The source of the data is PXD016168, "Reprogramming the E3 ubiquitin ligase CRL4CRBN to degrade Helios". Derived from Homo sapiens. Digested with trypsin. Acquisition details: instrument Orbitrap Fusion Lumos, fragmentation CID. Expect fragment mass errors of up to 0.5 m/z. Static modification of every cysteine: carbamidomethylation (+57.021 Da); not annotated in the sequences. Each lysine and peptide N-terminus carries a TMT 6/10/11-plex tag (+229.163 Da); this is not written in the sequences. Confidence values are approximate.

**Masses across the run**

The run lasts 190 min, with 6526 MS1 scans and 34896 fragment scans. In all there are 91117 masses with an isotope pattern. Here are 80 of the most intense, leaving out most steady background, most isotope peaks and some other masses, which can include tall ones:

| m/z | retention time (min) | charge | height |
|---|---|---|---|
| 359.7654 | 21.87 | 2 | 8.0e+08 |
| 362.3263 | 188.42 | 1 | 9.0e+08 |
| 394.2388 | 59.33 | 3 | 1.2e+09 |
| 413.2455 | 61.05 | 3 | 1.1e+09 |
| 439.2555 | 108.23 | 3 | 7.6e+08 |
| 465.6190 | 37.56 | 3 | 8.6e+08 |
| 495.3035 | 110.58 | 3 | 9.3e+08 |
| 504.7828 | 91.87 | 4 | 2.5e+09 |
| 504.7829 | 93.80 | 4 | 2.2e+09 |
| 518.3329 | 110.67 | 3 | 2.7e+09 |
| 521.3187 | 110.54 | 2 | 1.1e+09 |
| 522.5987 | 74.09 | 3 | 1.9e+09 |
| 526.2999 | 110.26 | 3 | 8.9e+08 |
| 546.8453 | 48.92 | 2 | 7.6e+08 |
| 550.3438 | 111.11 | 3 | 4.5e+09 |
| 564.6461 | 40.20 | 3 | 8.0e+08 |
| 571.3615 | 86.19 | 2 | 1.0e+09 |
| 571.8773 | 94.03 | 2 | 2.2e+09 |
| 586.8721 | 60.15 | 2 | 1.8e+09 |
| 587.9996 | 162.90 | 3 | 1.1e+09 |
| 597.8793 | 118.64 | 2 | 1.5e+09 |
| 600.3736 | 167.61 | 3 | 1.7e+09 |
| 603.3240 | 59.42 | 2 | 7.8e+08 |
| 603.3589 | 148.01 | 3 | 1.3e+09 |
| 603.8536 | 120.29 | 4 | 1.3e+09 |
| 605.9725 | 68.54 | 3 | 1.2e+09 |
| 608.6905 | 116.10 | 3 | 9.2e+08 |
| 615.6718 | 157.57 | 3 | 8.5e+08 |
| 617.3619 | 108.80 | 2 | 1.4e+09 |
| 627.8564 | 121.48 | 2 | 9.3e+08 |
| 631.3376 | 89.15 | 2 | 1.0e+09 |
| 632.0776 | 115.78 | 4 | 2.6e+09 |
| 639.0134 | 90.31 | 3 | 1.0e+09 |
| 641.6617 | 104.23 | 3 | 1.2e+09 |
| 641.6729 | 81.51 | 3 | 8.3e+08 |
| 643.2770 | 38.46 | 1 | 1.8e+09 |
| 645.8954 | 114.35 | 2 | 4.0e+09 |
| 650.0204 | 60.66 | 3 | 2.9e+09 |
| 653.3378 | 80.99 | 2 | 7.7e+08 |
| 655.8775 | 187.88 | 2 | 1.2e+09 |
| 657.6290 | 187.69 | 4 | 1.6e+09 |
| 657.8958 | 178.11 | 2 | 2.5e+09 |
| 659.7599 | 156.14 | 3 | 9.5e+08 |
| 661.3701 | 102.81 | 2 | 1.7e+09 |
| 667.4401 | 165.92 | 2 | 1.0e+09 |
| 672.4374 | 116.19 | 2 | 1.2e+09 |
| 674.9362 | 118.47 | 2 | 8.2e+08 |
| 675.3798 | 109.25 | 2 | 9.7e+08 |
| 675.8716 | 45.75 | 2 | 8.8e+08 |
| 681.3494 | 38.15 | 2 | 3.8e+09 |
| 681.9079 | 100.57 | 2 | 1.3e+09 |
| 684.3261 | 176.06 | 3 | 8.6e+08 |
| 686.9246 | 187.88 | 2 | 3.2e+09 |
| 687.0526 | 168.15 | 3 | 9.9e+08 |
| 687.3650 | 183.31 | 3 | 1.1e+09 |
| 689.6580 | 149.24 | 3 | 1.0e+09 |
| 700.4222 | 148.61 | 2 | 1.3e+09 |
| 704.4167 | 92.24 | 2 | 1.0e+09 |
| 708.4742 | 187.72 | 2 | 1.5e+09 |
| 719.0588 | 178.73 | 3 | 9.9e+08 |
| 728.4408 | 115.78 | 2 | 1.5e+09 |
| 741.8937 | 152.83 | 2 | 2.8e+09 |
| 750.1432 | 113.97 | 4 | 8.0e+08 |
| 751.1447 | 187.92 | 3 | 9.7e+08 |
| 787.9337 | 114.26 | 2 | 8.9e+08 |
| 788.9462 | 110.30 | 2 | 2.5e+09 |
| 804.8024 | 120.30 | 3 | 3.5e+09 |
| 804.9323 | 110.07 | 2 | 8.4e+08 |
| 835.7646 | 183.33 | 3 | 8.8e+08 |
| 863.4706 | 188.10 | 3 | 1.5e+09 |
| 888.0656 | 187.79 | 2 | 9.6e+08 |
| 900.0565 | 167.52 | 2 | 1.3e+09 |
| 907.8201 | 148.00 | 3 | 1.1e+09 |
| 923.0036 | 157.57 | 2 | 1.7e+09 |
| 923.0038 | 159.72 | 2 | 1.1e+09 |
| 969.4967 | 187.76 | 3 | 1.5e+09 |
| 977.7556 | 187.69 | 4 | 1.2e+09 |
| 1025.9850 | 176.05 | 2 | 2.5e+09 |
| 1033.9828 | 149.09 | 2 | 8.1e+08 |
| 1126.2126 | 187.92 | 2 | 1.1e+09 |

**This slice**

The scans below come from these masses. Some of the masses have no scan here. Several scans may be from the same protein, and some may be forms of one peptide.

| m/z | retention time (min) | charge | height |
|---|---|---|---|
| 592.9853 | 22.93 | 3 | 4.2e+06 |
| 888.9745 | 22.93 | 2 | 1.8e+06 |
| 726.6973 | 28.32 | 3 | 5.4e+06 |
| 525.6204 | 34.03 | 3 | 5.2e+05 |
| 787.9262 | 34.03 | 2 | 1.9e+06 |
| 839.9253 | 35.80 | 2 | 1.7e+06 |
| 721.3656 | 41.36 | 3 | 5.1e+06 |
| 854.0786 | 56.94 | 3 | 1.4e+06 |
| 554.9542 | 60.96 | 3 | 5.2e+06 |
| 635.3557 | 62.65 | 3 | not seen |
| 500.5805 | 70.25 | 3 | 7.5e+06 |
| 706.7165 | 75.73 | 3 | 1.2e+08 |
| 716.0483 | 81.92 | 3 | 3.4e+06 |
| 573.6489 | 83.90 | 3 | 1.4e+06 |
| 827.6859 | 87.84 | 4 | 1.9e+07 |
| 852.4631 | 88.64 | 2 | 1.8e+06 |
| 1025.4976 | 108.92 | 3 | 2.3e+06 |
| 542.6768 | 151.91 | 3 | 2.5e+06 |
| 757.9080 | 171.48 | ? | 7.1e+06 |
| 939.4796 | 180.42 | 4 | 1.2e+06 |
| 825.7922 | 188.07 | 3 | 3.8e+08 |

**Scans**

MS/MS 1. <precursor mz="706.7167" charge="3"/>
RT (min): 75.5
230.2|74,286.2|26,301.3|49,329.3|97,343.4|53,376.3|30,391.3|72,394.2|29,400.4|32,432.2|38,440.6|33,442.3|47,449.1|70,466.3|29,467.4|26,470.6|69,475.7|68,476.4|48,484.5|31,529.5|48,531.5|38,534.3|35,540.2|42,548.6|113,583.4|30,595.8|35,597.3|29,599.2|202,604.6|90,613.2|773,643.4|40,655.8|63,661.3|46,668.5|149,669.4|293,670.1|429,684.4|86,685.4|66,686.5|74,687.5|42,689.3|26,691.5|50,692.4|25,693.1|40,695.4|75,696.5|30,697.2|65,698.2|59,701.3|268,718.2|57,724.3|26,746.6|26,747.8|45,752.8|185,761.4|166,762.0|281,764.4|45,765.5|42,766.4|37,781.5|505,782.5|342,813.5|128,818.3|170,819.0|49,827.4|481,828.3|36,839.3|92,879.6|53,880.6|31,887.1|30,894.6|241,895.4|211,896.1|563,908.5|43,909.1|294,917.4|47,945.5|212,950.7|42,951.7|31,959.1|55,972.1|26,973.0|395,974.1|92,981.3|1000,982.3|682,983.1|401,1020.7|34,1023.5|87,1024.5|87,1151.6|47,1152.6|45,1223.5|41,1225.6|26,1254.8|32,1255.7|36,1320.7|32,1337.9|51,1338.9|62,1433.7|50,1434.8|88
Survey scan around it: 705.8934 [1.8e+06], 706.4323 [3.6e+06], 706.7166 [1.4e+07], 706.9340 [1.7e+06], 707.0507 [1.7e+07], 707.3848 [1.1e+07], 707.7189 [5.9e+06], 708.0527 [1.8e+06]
Matches:
* VLSRPNAQELPSMYQR 99%
From: Prohibitin-2 (PHB2, Q99623)
Peak identities:
- y3, 466.3
- y4, 597.3
- y5, 684.4
- y6, 781.5
- y7, 894.6
- y8, 1023.5
- y9, 1151.6
- y12, 1433.7
- y14(2+), 839.3
- b1, 329.3
- b2, 442.3
- b3, 529.5
- b8(2+), 548.6
- b9(2+), 613.2
- b10, 1337.9
- b12(2+), 761.4
- b13(2+), 827.4
- b15(2+), 973.0
- y2-NH3, 286.2
- y6-NH3, 764.4
- b4-NH3, 668.5
- b6-NH3, 879.6
- b13-H2O(2+), 818.3
- a1, 301.3
- b12-H2O(2+) or b12-NH3(2+), 752.8
- b6-NH3 M+1, 880.6

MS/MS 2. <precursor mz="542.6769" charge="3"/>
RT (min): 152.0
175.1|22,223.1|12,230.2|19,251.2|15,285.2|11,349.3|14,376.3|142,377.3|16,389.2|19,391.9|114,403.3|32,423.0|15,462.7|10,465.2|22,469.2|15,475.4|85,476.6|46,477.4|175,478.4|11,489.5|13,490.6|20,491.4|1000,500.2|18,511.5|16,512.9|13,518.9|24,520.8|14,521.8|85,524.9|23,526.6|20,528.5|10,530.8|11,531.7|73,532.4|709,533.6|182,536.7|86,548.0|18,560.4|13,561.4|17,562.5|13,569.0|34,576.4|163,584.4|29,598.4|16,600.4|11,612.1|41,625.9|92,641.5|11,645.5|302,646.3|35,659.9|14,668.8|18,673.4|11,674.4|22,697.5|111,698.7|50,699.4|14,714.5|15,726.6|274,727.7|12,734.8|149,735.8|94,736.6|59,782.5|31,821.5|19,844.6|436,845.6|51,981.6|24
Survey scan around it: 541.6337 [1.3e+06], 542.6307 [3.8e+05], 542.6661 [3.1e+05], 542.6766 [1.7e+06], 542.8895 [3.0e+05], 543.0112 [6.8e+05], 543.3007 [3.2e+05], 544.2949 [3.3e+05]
Matches:
* PVSALFHIGVK 99%
From: Inositol polyphosphate 5-phosphatase OCRL (OCRL, Q01968)
Peak identities:
- y1, 376.3
- y2, 475.4
- y3, 532.4
- y4, 645.5
- y5, 782.5
- y5(2+), 391.9
- y7(2+), 521.8
- b4, 584.4
- b5, 697.5
- b6, 844.6
- b7, 981.6
- b7(2+), 491.4
- b9(2+), 576.4
- b10(2+), 625.9
- prec-H2O(3+), 536.7
- y1 M+1, 377.3
- y3 M+1, 533.6
- y4 M+1, 646.3
- b6 M+1, 845.6

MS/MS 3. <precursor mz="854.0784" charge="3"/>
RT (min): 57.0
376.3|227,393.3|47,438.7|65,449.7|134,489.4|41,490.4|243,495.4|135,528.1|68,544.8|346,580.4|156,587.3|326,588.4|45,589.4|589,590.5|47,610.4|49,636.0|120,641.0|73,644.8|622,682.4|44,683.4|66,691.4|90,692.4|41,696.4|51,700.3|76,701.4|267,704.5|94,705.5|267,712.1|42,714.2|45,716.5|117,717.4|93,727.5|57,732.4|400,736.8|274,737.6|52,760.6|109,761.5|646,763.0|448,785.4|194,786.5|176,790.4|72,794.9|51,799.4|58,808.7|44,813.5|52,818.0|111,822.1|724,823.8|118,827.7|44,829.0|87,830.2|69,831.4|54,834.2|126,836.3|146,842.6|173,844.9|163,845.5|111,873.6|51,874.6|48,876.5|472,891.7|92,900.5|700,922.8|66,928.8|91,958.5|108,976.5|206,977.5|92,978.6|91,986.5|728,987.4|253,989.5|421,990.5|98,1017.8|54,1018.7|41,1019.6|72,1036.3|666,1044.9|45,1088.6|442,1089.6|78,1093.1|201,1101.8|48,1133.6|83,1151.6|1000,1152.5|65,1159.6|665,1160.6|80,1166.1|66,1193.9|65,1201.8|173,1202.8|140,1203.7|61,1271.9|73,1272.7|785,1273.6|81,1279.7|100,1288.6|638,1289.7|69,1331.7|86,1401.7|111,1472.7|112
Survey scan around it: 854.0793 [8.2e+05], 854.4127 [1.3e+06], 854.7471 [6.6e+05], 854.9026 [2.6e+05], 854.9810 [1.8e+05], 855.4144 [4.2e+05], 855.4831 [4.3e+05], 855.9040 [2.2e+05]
Matches:
* NQDECIVALHDCN[Deamidated]GDVNK 99%
From: Ubiquitin-associated protein 2 (UBAP2, Q5T6F2)
Peak identities:
- y1, 376.3
- y2, 490.4
- y3, 589.4
- y4, 704.5
- y5, 761.5
- y6, 876.5
- y8, 1151.6
- y9, 1288.6
- y9(2+), 644.8
- y10, 1401.7
- y10(2+), 701.4
- y11, 1472.7
- y11(2+), 736.8
- b3, 587.3
- b4, 716.5
- b6, 989.5
- b7, 1088.6
- b7(2+), 544.8
- b8, 1159.6
- b9, 1272.7
- b10(2+), 705.5
- b11(2+), 763.0
- b13(2+), 900.5
- b14(2+), 928.8
- b15(2+), 986.5
- b17(2+), 1093.1
- y8-H2O, 1133.6
- b13-H2O(2+), 891.7
- b16(2+) or y7, 1036.3
- b3 M+1, 588.4
- y3 M+1, 590.5
- b6 M+1, 990.5
- b7 M+1, 1089.6
- y8 M+1, 1152.5
- b8 M+1, 1160.6
- b9 M+1, 1273.6
- y9 M+1, 1289.7

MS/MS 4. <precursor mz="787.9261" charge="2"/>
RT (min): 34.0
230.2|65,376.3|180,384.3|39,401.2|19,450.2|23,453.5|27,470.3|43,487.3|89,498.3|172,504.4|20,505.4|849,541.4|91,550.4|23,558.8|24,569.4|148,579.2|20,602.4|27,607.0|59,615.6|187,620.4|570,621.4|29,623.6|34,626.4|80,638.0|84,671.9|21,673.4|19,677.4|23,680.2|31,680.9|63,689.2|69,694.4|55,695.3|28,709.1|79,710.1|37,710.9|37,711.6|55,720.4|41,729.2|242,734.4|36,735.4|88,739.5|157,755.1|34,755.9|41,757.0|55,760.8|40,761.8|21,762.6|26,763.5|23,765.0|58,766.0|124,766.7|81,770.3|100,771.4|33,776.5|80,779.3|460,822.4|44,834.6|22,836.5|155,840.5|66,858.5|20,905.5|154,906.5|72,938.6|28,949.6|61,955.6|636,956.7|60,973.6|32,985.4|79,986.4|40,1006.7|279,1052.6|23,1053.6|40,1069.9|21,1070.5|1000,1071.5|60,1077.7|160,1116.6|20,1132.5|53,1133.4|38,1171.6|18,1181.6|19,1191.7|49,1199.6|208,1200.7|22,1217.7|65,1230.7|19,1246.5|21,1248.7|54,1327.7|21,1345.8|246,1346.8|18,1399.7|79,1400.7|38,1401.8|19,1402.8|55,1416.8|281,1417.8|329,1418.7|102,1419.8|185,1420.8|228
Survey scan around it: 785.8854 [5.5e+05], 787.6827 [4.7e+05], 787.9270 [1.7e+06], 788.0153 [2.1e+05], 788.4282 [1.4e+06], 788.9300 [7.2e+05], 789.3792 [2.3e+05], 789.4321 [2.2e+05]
Matches:
* PGNAGLTDDEK 99%
From: Enolase-phosphatase E1 (ENOPH1, Q9UHY7)
Peak identities:
- y1, 376.3
- y2, 505.4
- y3, 620.4
- y4, 735.4
- y5, 836.5
- y6, 949.6
- y7, 1006.7
- y8, 1077.7
- y9, 1191.7
- y10, 1248.7
- b2, 384.3
- b3, 498.3
- b4, 569.4
- b5, 626.4
- b6, 739.5
- b7, 840.5
- b8, 955.6
- b9, 1070.5
- b10, 1199.6
- y2-H2O, 487.3
- y3-H2O, 602.4
- y10-H2O, 1230.7
- b8-NH3, 938.6
- b9-H2O, 1052.6
- b9-NH3, 1053.6
- b10-H2O, 1181.6
- a3, 470.3
- a4, 541.4
- prec-H2O(2+), 779.3
- y3 M+1, 621.4
- b8 M+1, 956.7
- b9 M+1, 1071.5
- b10 M+1, 1200.7

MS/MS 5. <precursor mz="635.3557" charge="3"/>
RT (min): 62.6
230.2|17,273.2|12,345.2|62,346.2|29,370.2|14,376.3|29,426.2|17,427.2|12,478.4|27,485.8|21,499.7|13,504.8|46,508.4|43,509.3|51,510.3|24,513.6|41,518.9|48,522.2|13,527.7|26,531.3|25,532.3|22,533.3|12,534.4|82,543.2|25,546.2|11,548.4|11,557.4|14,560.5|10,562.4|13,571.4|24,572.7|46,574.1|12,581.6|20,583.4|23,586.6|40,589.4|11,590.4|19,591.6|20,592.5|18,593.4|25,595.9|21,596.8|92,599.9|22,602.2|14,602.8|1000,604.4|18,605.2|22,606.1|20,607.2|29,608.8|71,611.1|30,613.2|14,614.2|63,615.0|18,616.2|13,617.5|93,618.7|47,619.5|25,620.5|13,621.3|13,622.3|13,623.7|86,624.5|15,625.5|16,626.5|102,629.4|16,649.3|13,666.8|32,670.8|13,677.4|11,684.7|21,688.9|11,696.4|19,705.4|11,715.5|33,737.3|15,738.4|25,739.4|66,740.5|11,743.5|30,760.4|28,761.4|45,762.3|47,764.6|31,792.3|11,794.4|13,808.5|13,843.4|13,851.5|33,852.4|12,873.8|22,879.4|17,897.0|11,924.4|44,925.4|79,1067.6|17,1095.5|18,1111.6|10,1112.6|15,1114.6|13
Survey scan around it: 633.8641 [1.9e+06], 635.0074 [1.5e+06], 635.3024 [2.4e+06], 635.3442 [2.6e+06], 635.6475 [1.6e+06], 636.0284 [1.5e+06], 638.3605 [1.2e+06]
Matches: unidentified

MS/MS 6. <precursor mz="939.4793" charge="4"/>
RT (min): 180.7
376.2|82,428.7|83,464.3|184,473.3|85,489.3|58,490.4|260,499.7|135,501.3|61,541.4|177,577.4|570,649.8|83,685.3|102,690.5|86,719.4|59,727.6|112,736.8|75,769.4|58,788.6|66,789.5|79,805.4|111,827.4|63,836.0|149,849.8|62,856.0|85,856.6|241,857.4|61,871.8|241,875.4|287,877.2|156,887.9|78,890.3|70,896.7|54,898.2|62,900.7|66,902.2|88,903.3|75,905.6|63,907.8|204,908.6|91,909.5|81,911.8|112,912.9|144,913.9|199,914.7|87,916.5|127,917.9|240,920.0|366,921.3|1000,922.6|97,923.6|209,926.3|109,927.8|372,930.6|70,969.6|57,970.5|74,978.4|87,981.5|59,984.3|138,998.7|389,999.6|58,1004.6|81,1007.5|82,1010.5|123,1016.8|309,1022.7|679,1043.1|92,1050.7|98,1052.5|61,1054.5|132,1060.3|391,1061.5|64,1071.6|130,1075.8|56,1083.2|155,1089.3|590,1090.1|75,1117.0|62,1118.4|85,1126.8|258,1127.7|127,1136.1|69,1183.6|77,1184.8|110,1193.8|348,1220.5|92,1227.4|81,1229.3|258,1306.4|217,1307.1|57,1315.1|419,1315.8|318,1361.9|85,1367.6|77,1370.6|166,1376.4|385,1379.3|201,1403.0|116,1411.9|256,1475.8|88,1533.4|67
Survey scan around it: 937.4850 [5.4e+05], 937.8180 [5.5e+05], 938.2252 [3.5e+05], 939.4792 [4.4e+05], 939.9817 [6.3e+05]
Matches:
* LVVWEAAQN[Deamidated]GADEGTELASNTHNIAQDLSNK 90%
From: Ubiquitin-associated protein 2 (UBAP2, Q5T6F2)
Peak identities:
- y1, 376.2
- y2, 490.4
- y3, 577.4
- y4, 690.5
- y5, 805.4
- y7, 1004.6
- y18(2+), 1071.6
- y19(2+), 1136.1
- y20(2+), 1193.8
- y21(2+), 1229.3
- y23(2+), 1315.1
- y24(2+), 1379.3
- y24(3+), 920.0
- y27(3+), 1010.5
- b3, 541.4
- b4, 727.6
- b5, 856.6
- b7, 998.7
- b8, 1126.8
- b17(2+), 1007.5
- b24(2+), 1376.4
- b25(2+), 1411.9
- b26(2+), 1475.8
- b27(2+), 1533.4
- y5-NH3, 788.6
- y6-NH3, 916.5
- y23-H2O(2+), 1306.4
- b25-H2O(2+), 1403.0
- y13(2+) or b14(2+), 836.0
- b6 or y15(2+), 927.8
- y17(2+) or b18(2+), 1043.1
- b7 M+1, 999.6
- b8 M+1, 1127.7

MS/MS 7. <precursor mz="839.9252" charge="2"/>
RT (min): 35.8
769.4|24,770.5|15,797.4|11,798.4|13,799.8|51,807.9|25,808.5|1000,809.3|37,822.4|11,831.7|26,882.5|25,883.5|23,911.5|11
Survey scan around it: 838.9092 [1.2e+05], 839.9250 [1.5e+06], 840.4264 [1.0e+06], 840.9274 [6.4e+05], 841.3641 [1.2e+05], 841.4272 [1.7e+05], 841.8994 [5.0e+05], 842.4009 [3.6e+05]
Matches:
* PNAQELPSM[Oxidation]YQR 60%
* anything else 40%
From: Prohibitin-2 (PHB2, Q99623), if the peptide is right
Peak identities:
- b5, 769.4
- b6, 882.5
- b5 M+1, 770.5

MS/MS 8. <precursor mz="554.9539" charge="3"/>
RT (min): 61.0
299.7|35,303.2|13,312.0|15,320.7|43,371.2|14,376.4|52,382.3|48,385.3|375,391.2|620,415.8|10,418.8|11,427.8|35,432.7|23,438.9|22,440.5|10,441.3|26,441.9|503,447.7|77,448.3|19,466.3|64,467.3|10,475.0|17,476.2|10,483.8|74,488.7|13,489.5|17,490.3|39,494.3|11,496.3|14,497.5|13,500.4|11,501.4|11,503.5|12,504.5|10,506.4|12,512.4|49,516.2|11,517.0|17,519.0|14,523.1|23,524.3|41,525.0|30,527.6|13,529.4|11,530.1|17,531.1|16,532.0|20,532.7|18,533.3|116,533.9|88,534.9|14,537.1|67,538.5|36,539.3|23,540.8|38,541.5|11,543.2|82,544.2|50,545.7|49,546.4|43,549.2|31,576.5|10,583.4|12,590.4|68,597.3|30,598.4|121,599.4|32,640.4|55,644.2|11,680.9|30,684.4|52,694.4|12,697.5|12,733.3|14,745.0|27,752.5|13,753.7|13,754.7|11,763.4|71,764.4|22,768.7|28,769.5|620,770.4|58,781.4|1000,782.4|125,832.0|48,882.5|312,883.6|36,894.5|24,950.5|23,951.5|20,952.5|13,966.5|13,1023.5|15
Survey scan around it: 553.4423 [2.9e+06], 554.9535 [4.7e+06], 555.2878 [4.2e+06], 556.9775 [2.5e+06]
Relative to scan 1, the neutral mass is about 455.29 Da lighter. Recurring here: that scan's y3, y4, y5, y6 and y7. Moved by the same mass, divided by the ion's charge: that scan's b9(2+) to 385.3 (b5(2+) here), b10 to 882.5 (b6 here), b12(2+) to 533.3 (b8(2+) here), b15(2+) to 745.0 (b11(2+) here).
Matches:
* PNAQELPSMYQR 99%
From: Prohibitin-2 (PHB2, Q99623)
Peak identities:
- y3, 466.3
- y4, 597.3
- y5, 684.4
- y6, 781.4
- y6(2+), 391.2
- y7, 894.5
- b2, 441.3
- b4, 640.4
- b5, 769.5
- b5(2+), 385.3
- b6, 882.5
- b6(2+), 441.9
- b7(2+), 490.3
- b8(2+), 533.3
- b10(2+), 680.9
- b11(2+), 745.0
- y6-H2O, 763.4
- y3 M+1, 467.3
- b5 M+1, 770.4
- y6 M+1, 782.4
- b6 M+1, 883.6

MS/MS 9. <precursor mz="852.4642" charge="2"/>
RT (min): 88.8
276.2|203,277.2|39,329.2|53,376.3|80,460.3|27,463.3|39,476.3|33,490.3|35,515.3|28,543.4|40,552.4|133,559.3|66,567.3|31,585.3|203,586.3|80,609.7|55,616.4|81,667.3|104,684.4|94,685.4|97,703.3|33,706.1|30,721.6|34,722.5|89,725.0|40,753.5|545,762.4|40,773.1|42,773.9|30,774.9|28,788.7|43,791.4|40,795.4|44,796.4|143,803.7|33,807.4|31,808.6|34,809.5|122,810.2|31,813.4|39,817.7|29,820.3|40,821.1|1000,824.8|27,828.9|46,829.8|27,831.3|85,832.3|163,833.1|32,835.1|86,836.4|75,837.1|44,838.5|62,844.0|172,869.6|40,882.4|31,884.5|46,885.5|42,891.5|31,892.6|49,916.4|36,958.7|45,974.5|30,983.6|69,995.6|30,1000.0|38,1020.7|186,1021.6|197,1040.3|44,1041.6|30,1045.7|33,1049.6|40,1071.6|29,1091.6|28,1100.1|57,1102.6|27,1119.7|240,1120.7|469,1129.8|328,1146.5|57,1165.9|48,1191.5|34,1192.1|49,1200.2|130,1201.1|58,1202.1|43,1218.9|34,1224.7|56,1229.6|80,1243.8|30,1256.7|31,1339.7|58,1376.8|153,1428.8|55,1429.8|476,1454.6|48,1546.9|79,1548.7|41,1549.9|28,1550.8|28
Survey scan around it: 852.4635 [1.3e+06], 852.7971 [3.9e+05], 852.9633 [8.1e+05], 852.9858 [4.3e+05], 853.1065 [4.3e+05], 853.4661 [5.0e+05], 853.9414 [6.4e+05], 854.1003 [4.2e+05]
Matches:
* VFSTGVAEVPPDTR 99%
From: Gamma-tubulin complex component 5 (TUBGCP5, Q96RT8)
Peak identities:
- y2, 276.2
- y5, 585.3
- y6, 684.4
- y7, 813.4
- y8, 884.5
- y9, 983.6
- b1, 329.2
- b2, 476.3
- b7, 891.5
- b8, 1020.7
- b9, 1119.7
- b12, 1428.8
- y5-H2O, 567.3
- y6-NH3, 667.3
- y7-H2O, 795.4
- y7-NH3, 796.4
- y5 M+1, 586.3

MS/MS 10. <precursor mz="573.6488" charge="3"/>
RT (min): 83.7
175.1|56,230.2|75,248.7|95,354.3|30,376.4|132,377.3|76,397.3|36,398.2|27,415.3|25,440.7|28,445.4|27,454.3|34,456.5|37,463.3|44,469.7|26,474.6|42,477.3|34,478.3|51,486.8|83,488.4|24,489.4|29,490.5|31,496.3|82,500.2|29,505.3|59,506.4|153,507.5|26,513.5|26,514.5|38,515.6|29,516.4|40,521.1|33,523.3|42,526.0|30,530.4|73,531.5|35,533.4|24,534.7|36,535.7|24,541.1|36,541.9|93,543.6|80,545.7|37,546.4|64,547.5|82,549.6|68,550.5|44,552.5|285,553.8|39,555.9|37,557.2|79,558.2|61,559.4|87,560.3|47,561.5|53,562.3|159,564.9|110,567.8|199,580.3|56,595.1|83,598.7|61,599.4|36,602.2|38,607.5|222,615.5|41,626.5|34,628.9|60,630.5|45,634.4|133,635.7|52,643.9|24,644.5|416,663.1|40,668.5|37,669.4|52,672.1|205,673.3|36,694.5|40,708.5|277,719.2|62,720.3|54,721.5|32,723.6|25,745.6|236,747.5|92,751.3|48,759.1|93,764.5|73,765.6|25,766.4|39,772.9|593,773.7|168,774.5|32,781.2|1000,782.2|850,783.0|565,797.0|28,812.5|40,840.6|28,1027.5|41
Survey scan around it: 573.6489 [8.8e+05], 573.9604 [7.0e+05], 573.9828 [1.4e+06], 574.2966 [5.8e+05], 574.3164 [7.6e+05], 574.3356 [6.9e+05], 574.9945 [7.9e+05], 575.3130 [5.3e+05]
Matches: no reliable match

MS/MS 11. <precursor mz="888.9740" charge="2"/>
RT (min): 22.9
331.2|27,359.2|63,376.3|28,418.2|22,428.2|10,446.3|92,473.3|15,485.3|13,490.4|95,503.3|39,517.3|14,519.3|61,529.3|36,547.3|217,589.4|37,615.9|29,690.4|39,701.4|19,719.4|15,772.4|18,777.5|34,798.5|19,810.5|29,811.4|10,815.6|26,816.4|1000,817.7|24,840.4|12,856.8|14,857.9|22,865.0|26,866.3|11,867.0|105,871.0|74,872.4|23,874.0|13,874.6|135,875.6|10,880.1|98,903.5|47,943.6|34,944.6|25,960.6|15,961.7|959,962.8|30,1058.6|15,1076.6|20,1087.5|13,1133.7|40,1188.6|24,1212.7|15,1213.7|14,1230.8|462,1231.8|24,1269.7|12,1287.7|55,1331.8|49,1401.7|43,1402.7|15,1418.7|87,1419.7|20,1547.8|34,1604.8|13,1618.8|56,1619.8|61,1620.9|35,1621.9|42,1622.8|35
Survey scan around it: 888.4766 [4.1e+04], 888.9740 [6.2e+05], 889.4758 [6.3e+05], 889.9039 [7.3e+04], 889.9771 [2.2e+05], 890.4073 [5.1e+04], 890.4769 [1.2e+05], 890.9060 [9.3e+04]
Matches:
* ESTPGDSPSTVNK 99%
From: Ubiquitin-associated protein 2 (UBAP2, Q5T6F2)
Peak identities:
- y1, 376.3
- y2, 490.4
- y3, 589.4
- y4, 690.4
- y5, 777.5
- y6, 874.6
- y7, 961.7
- y8, 1076.6
- y9, 1133.7
- y10, 1230.8
- y10(2+), 615.9
- y11, 1331.8
- y12, 1418.7
- b1, 359.2
- b2, 446.3
- b3, 547.3
- b5, 701.4
- b6, 816.4
- b7, 903.5
- b9, 1087.5
- b10, 1188.6
- b11, 1287.7
- b12, 1401.7
- y7-H2O, 943.6
- y8-H2O, 1058.6
- y10-H2O, 1212.7
- b2-H2O, 428.2
- b3-H2O, 529.3
- b11-H2O, 1269.7
- a1, 331.2
- a2, 418.2
- a3, 519.3
- prec-H2O(2+), 880.1
- y6 M+1, 875.6
- y7 M+1, 962.8
- y10 M+1, 1231.8
- b12 M+1, 1402.7
- y12 M+1, 1419.7

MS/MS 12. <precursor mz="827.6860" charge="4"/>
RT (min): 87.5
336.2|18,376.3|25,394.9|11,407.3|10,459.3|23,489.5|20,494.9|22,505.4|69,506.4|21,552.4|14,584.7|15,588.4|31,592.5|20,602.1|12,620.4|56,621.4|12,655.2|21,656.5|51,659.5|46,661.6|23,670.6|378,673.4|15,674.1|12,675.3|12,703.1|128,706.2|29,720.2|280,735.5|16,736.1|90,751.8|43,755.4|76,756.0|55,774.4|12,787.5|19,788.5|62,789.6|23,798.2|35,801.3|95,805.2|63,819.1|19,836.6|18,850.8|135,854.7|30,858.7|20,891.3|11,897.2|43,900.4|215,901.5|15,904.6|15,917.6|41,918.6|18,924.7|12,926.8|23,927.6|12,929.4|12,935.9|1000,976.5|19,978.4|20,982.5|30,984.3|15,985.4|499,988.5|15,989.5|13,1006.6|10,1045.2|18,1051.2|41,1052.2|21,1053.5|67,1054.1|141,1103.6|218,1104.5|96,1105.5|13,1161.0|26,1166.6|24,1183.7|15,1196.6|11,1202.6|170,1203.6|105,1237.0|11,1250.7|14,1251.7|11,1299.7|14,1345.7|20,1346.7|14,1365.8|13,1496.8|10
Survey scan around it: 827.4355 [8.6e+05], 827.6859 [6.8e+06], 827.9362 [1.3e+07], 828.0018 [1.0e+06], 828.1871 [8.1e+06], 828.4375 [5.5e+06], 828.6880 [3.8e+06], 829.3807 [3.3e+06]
Relative to scan 4, this peptide measures about 1732.88 Da heavier. The peaks in common include scan 4's y1, y2 and y3.
Matches:
* EASAAEEADVHVAVVVRPGNAGLTDDEK 99%
From: Enolase-phosphatase E1 (ENOPH1, Q9UHY7)
Peak identities:
- y1, 376.3
- y2, 505.4
- y3, 620.4
- y13(2+), 801.3
- y14(2+), 850.8
- y15(2+), 900.4
- y16(2+), 935.9
- y17(2+), 985.4
- y18(2+), 1053.5
- y18(3+), 703.1
- y19(3+), 736.1
- y20(2+), 1161.0
- b4, 588.4
- b5, 659.5
- b6, 788.5
- b7, 917.6
- b9, 1103.6
- b10, 1202.6
- b11(2+), 670.6
- b12(2+), 720.2
- b13(2+), 755.4
- b14(2+), 805.2
- b15(2+), 854.7
- y2 M+1, 506.4
- y3 M+1, 621.4
- b6 M+1, 789.6
- b7 M+1, 918.6
- b9 M+1, 1104.5
- b10 M+1, 1203.6

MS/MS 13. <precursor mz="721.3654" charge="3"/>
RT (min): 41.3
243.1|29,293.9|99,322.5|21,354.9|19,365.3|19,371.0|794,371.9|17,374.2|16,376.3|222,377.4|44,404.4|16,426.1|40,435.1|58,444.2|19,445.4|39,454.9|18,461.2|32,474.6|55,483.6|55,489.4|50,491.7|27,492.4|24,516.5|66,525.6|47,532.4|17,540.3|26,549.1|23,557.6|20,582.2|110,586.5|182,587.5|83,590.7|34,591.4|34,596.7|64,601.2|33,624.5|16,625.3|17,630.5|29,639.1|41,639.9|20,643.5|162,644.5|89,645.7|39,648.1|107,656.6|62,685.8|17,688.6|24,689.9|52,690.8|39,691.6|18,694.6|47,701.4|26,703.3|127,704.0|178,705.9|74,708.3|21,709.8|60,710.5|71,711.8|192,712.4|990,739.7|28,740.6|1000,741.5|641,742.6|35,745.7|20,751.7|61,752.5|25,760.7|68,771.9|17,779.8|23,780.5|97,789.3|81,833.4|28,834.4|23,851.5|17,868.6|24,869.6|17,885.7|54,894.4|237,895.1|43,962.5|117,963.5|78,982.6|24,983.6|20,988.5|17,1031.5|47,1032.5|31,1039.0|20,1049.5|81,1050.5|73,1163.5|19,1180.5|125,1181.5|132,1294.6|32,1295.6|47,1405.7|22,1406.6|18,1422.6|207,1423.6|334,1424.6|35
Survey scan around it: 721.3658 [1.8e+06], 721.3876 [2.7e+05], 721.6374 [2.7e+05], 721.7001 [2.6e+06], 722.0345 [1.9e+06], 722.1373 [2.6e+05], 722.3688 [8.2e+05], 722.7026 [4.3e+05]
Matches:
* SQSGEDESMNQPGPIK 99%
From: Peroxisomal ATPase PEX1 (PEX1, O43933)
Peak identities:
- y1, 376.3
- y2, 489.4
- y3, 586.5
- y3(2+), 293.9
- y4, 643.5
- y5, 740.6
- y5(2+), 371.0
- y6, 868.6
- y7, 982.6
- b2, 445.4
- b3, 532.4
- b6, 833.4
- b7, 962.5
- b8, 1049.5
- b9, 1180.5
- b10, 1294.6
- b10(2+), 648.1
- b11, 1422.6
- b11(2+), 711.8
- b13(2+), 789.3
- b15(2+), 894.4
- b5-NH3, 701.4
- b8-H2O, 1031.5
- b11-NH3, 1405.7
- y1 M+1, 377.4
- y3 M+1, 587.5
- y4 M+1, 644.5
- y6 M+1, 869.6
- b7 M+1, 963.5
- b11-NH3 M+1, 1406.6

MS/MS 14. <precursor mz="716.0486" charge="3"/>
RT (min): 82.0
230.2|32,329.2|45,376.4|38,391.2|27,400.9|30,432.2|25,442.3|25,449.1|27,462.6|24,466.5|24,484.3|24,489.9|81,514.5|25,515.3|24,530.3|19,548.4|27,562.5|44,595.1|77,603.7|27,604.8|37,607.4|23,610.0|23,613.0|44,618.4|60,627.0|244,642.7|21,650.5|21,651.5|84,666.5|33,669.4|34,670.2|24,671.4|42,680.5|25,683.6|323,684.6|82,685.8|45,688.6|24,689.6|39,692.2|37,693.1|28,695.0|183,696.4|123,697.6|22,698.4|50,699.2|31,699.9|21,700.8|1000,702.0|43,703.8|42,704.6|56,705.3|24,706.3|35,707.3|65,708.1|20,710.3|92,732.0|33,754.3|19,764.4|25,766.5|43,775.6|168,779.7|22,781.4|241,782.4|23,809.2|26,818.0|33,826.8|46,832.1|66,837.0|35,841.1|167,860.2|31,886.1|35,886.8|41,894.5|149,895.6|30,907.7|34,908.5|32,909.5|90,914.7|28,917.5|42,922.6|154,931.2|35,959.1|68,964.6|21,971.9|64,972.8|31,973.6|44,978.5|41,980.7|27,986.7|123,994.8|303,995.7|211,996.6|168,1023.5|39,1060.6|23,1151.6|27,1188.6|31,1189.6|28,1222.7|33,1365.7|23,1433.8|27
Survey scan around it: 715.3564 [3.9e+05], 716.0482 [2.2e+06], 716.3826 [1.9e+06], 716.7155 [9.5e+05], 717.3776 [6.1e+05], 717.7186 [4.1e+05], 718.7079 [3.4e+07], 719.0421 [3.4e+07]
Matches: no reliable match

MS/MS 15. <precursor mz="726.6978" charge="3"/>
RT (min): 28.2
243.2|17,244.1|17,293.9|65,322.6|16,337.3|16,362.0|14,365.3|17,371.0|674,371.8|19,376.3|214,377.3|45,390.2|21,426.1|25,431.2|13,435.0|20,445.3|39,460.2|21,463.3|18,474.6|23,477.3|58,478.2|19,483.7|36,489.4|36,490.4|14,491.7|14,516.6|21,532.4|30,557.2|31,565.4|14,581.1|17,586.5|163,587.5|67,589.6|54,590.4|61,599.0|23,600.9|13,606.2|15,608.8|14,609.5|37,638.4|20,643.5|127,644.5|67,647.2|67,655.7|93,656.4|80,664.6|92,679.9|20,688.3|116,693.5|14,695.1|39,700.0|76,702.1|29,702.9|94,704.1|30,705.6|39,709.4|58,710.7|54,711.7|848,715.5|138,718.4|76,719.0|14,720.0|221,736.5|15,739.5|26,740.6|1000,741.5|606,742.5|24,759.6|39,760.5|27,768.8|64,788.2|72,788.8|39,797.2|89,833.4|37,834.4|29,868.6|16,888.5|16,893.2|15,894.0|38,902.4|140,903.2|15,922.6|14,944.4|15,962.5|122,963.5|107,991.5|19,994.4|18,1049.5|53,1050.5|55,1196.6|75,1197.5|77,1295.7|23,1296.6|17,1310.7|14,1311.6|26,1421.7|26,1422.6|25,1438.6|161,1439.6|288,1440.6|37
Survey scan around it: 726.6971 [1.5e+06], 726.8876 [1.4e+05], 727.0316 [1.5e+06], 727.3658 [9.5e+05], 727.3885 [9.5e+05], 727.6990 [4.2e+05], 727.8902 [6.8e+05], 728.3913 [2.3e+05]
Relative to scan 13, this peptide measures about 16.00 Da heavier. Shared peaks include that scan's b8, y1, y2, y3, y3(2+), y4, y5 and y5(2+). Shifted by that mass, divided by the ion's charge: scan 13's b9 to 1196.6, b10(2+) to 655.7, b11 to 1438.6, b11(2+) to 720.0, b13(2+) to 797.2.
Matches:
* SQSGEDESM[Oxidation]NQPGPIK 99%
From: Peroxisomal ATPase PEX1 (PEX1, O43933)
Peak identities:
- y1, 376.3
- y2, 489.4
- y3, 586.5
- y3(2+), 293.9
- y4, 643.5
- y5, 740.6
- y5(2+), 371.0
- y6(2+), 435.0
- b2, 445.3
- b3, 532.4
- b5, 718.4
- b6, 833.4
- b7, 962.5
- b8, 1049.5
- b9, 1196.6
- b10(2+), 655.7
- b11, 1438.6
- b11(2+), 720.0
- b13(2+), 797.2
- b15(2+), 902.4
- y10-H2O(2+), 664.6
- y1 M+1, 377.3
- y2 M+1, 490.4
- y3 M+1, 587.5
- y4 M+1, 644.5
- y5 M+1, 741.5

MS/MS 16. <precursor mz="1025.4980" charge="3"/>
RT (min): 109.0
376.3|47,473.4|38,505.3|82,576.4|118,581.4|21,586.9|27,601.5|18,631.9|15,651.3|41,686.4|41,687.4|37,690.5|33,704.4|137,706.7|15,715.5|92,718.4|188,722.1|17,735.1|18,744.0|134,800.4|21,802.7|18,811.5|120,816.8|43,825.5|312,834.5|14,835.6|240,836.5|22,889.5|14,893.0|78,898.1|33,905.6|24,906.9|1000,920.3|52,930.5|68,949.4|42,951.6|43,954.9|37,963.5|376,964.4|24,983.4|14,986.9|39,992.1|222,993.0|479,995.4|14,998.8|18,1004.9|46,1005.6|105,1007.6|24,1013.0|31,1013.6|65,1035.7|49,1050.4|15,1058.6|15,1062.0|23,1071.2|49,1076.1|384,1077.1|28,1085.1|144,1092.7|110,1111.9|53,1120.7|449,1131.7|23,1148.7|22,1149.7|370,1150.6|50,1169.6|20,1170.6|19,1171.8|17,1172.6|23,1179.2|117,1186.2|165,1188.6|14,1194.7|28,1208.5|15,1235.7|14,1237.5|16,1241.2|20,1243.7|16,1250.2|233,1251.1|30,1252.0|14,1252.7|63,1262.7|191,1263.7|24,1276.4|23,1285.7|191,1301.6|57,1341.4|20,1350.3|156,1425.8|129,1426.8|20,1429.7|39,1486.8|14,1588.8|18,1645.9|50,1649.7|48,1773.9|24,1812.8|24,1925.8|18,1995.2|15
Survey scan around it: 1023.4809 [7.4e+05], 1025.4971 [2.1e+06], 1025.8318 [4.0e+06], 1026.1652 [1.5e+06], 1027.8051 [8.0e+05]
Matches:
* YMGHPDQNEQGYYLGSVAMQAEK 99%
From: Dipeptidyl peptidase 8 (DPP8, Q6V1X1)
Peak identities:
- y1, 376.3
- y2, 505.3
- y3, 576.4
- y4, 704.4
- y5, 835.6
- y7, 1005.6
- y8, 1092.7
- y9, 1149.7
- y10, 1262.7
- y11, 1425.8
- y13, 1645.9
- y14, 1773.9
- y19(2+), 1179.2
- y21(2+), 1276.4
- b3, 581.4
- b4, 718.4
- b6, 930.5
- b7, 1058.6
- b8, 1172.6
- b8(2+), 586.9
- b9, 1301.6
- b9(2+), 651.3
- b10, 1429.7
- b10(2+), 715.5
- b11, 1486.8
- b11(2+), 744.0
- b12, 1649.7
- b12(2+), 825.5
- b13, 1812.8
- b13(2+), 906.9
- b14(2+), 963.5
- b15(2+), 992.1
- b16(2+), 1035.7
- b17(2+), 1085.1
- b18(2+), 1120.7
- b19(2+), 1186.2
- b20(2+), 1250.2
- b21(2+), 1285.7
- b22(2+), 1350.3
- y4-H2O, 686.4
- y9-H2O, 1131.7
- b13-H2O(2+), 898.1
- b17-H2O(2+), 1076.1
- b20-H2O(2+), 1241.2
- a4, 690.5
- y5 M+1, 836.5
- y9 M+1, 1150.6
- y10 M+1, 1263.7
- y11 M+1, 1426.8

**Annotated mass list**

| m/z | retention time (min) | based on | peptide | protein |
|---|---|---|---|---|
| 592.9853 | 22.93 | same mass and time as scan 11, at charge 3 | ESTPGDSPSTVNK | UBAP2 |
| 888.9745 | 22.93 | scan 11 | ESTPGDSPSTVNK | UBAP2 |
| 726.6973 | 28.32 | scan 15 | SQSGEDESM[Oxidation]NQPGPIK | PEX1 |
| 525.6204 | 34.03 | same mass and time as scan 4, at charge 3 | PGNAGLTDDEK | ENOPH1 |
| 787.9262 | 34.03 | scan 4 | PGNAGLTDDEK | ENOPH1 |
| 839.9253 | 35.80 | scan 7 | PNAQELPSM[Oxidation]YQR (uncertain) | PHB2, if the peptide is right |
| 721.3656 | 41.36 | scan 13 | SQSGEDESMNQPGPIK | PEX1 |
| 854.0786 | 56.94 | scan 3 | NQDECIVALHDCN[Deamidated]GDVNK | UBAP2 |
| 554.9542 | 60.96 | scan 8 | PNAQELPSMYQR | PHB2 |
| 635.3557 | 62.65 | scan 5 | unlabelled | - |
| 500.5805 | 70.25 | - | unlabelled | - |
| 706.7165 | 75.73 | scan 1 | VLSRPNAQELPSMYQR | PHB2 |
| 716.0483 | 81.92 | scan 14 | unlabelled | - |
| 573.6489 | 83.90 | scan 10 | unlabelled | - |
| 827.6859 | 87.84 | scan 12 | EASAAEEADVHVAVVVRPGNAGLTDDEK | ENOPH1 |
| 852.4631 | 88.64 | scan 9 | VFSTGVAEVPPDTR | TUBGCP5 |
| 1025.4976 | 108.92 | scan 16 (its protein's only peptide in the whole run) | YMGHPDQNEQGYYLGSVAMQAEK | DPP8 (rests on one peptide) |
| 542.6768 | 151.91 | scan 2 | PVSALFHIGVK | OCRL |
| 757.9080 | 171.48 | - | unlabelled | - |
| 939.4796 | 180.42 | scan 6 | LVVWEAAQN[Deamidated]GADEGTELASNTHNIAQDLSNK | UBAP2 |
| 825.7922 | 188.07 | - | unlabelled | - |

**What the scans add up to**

- Scans 1 and 8: 2 peptides of Prohibitin-2 (PHB2, Q99623). These scans cover residues 108-123 of its 299 residues. Scan 7 may belong here too.
- Scans 3, 6 and 11: 3 peptides of Ubiquitin-associated protein 2 (UBAP2, Q5T6F2). These scans cover residues 67-84, 212-242 and 467-479 of its 1119 residues.
- Scans 4 and 12: 2 peptides of Enolase-phosphatase E1 (ENOPH1, Q9UHY7). These scans cover residues 216-243 of its 261 residues.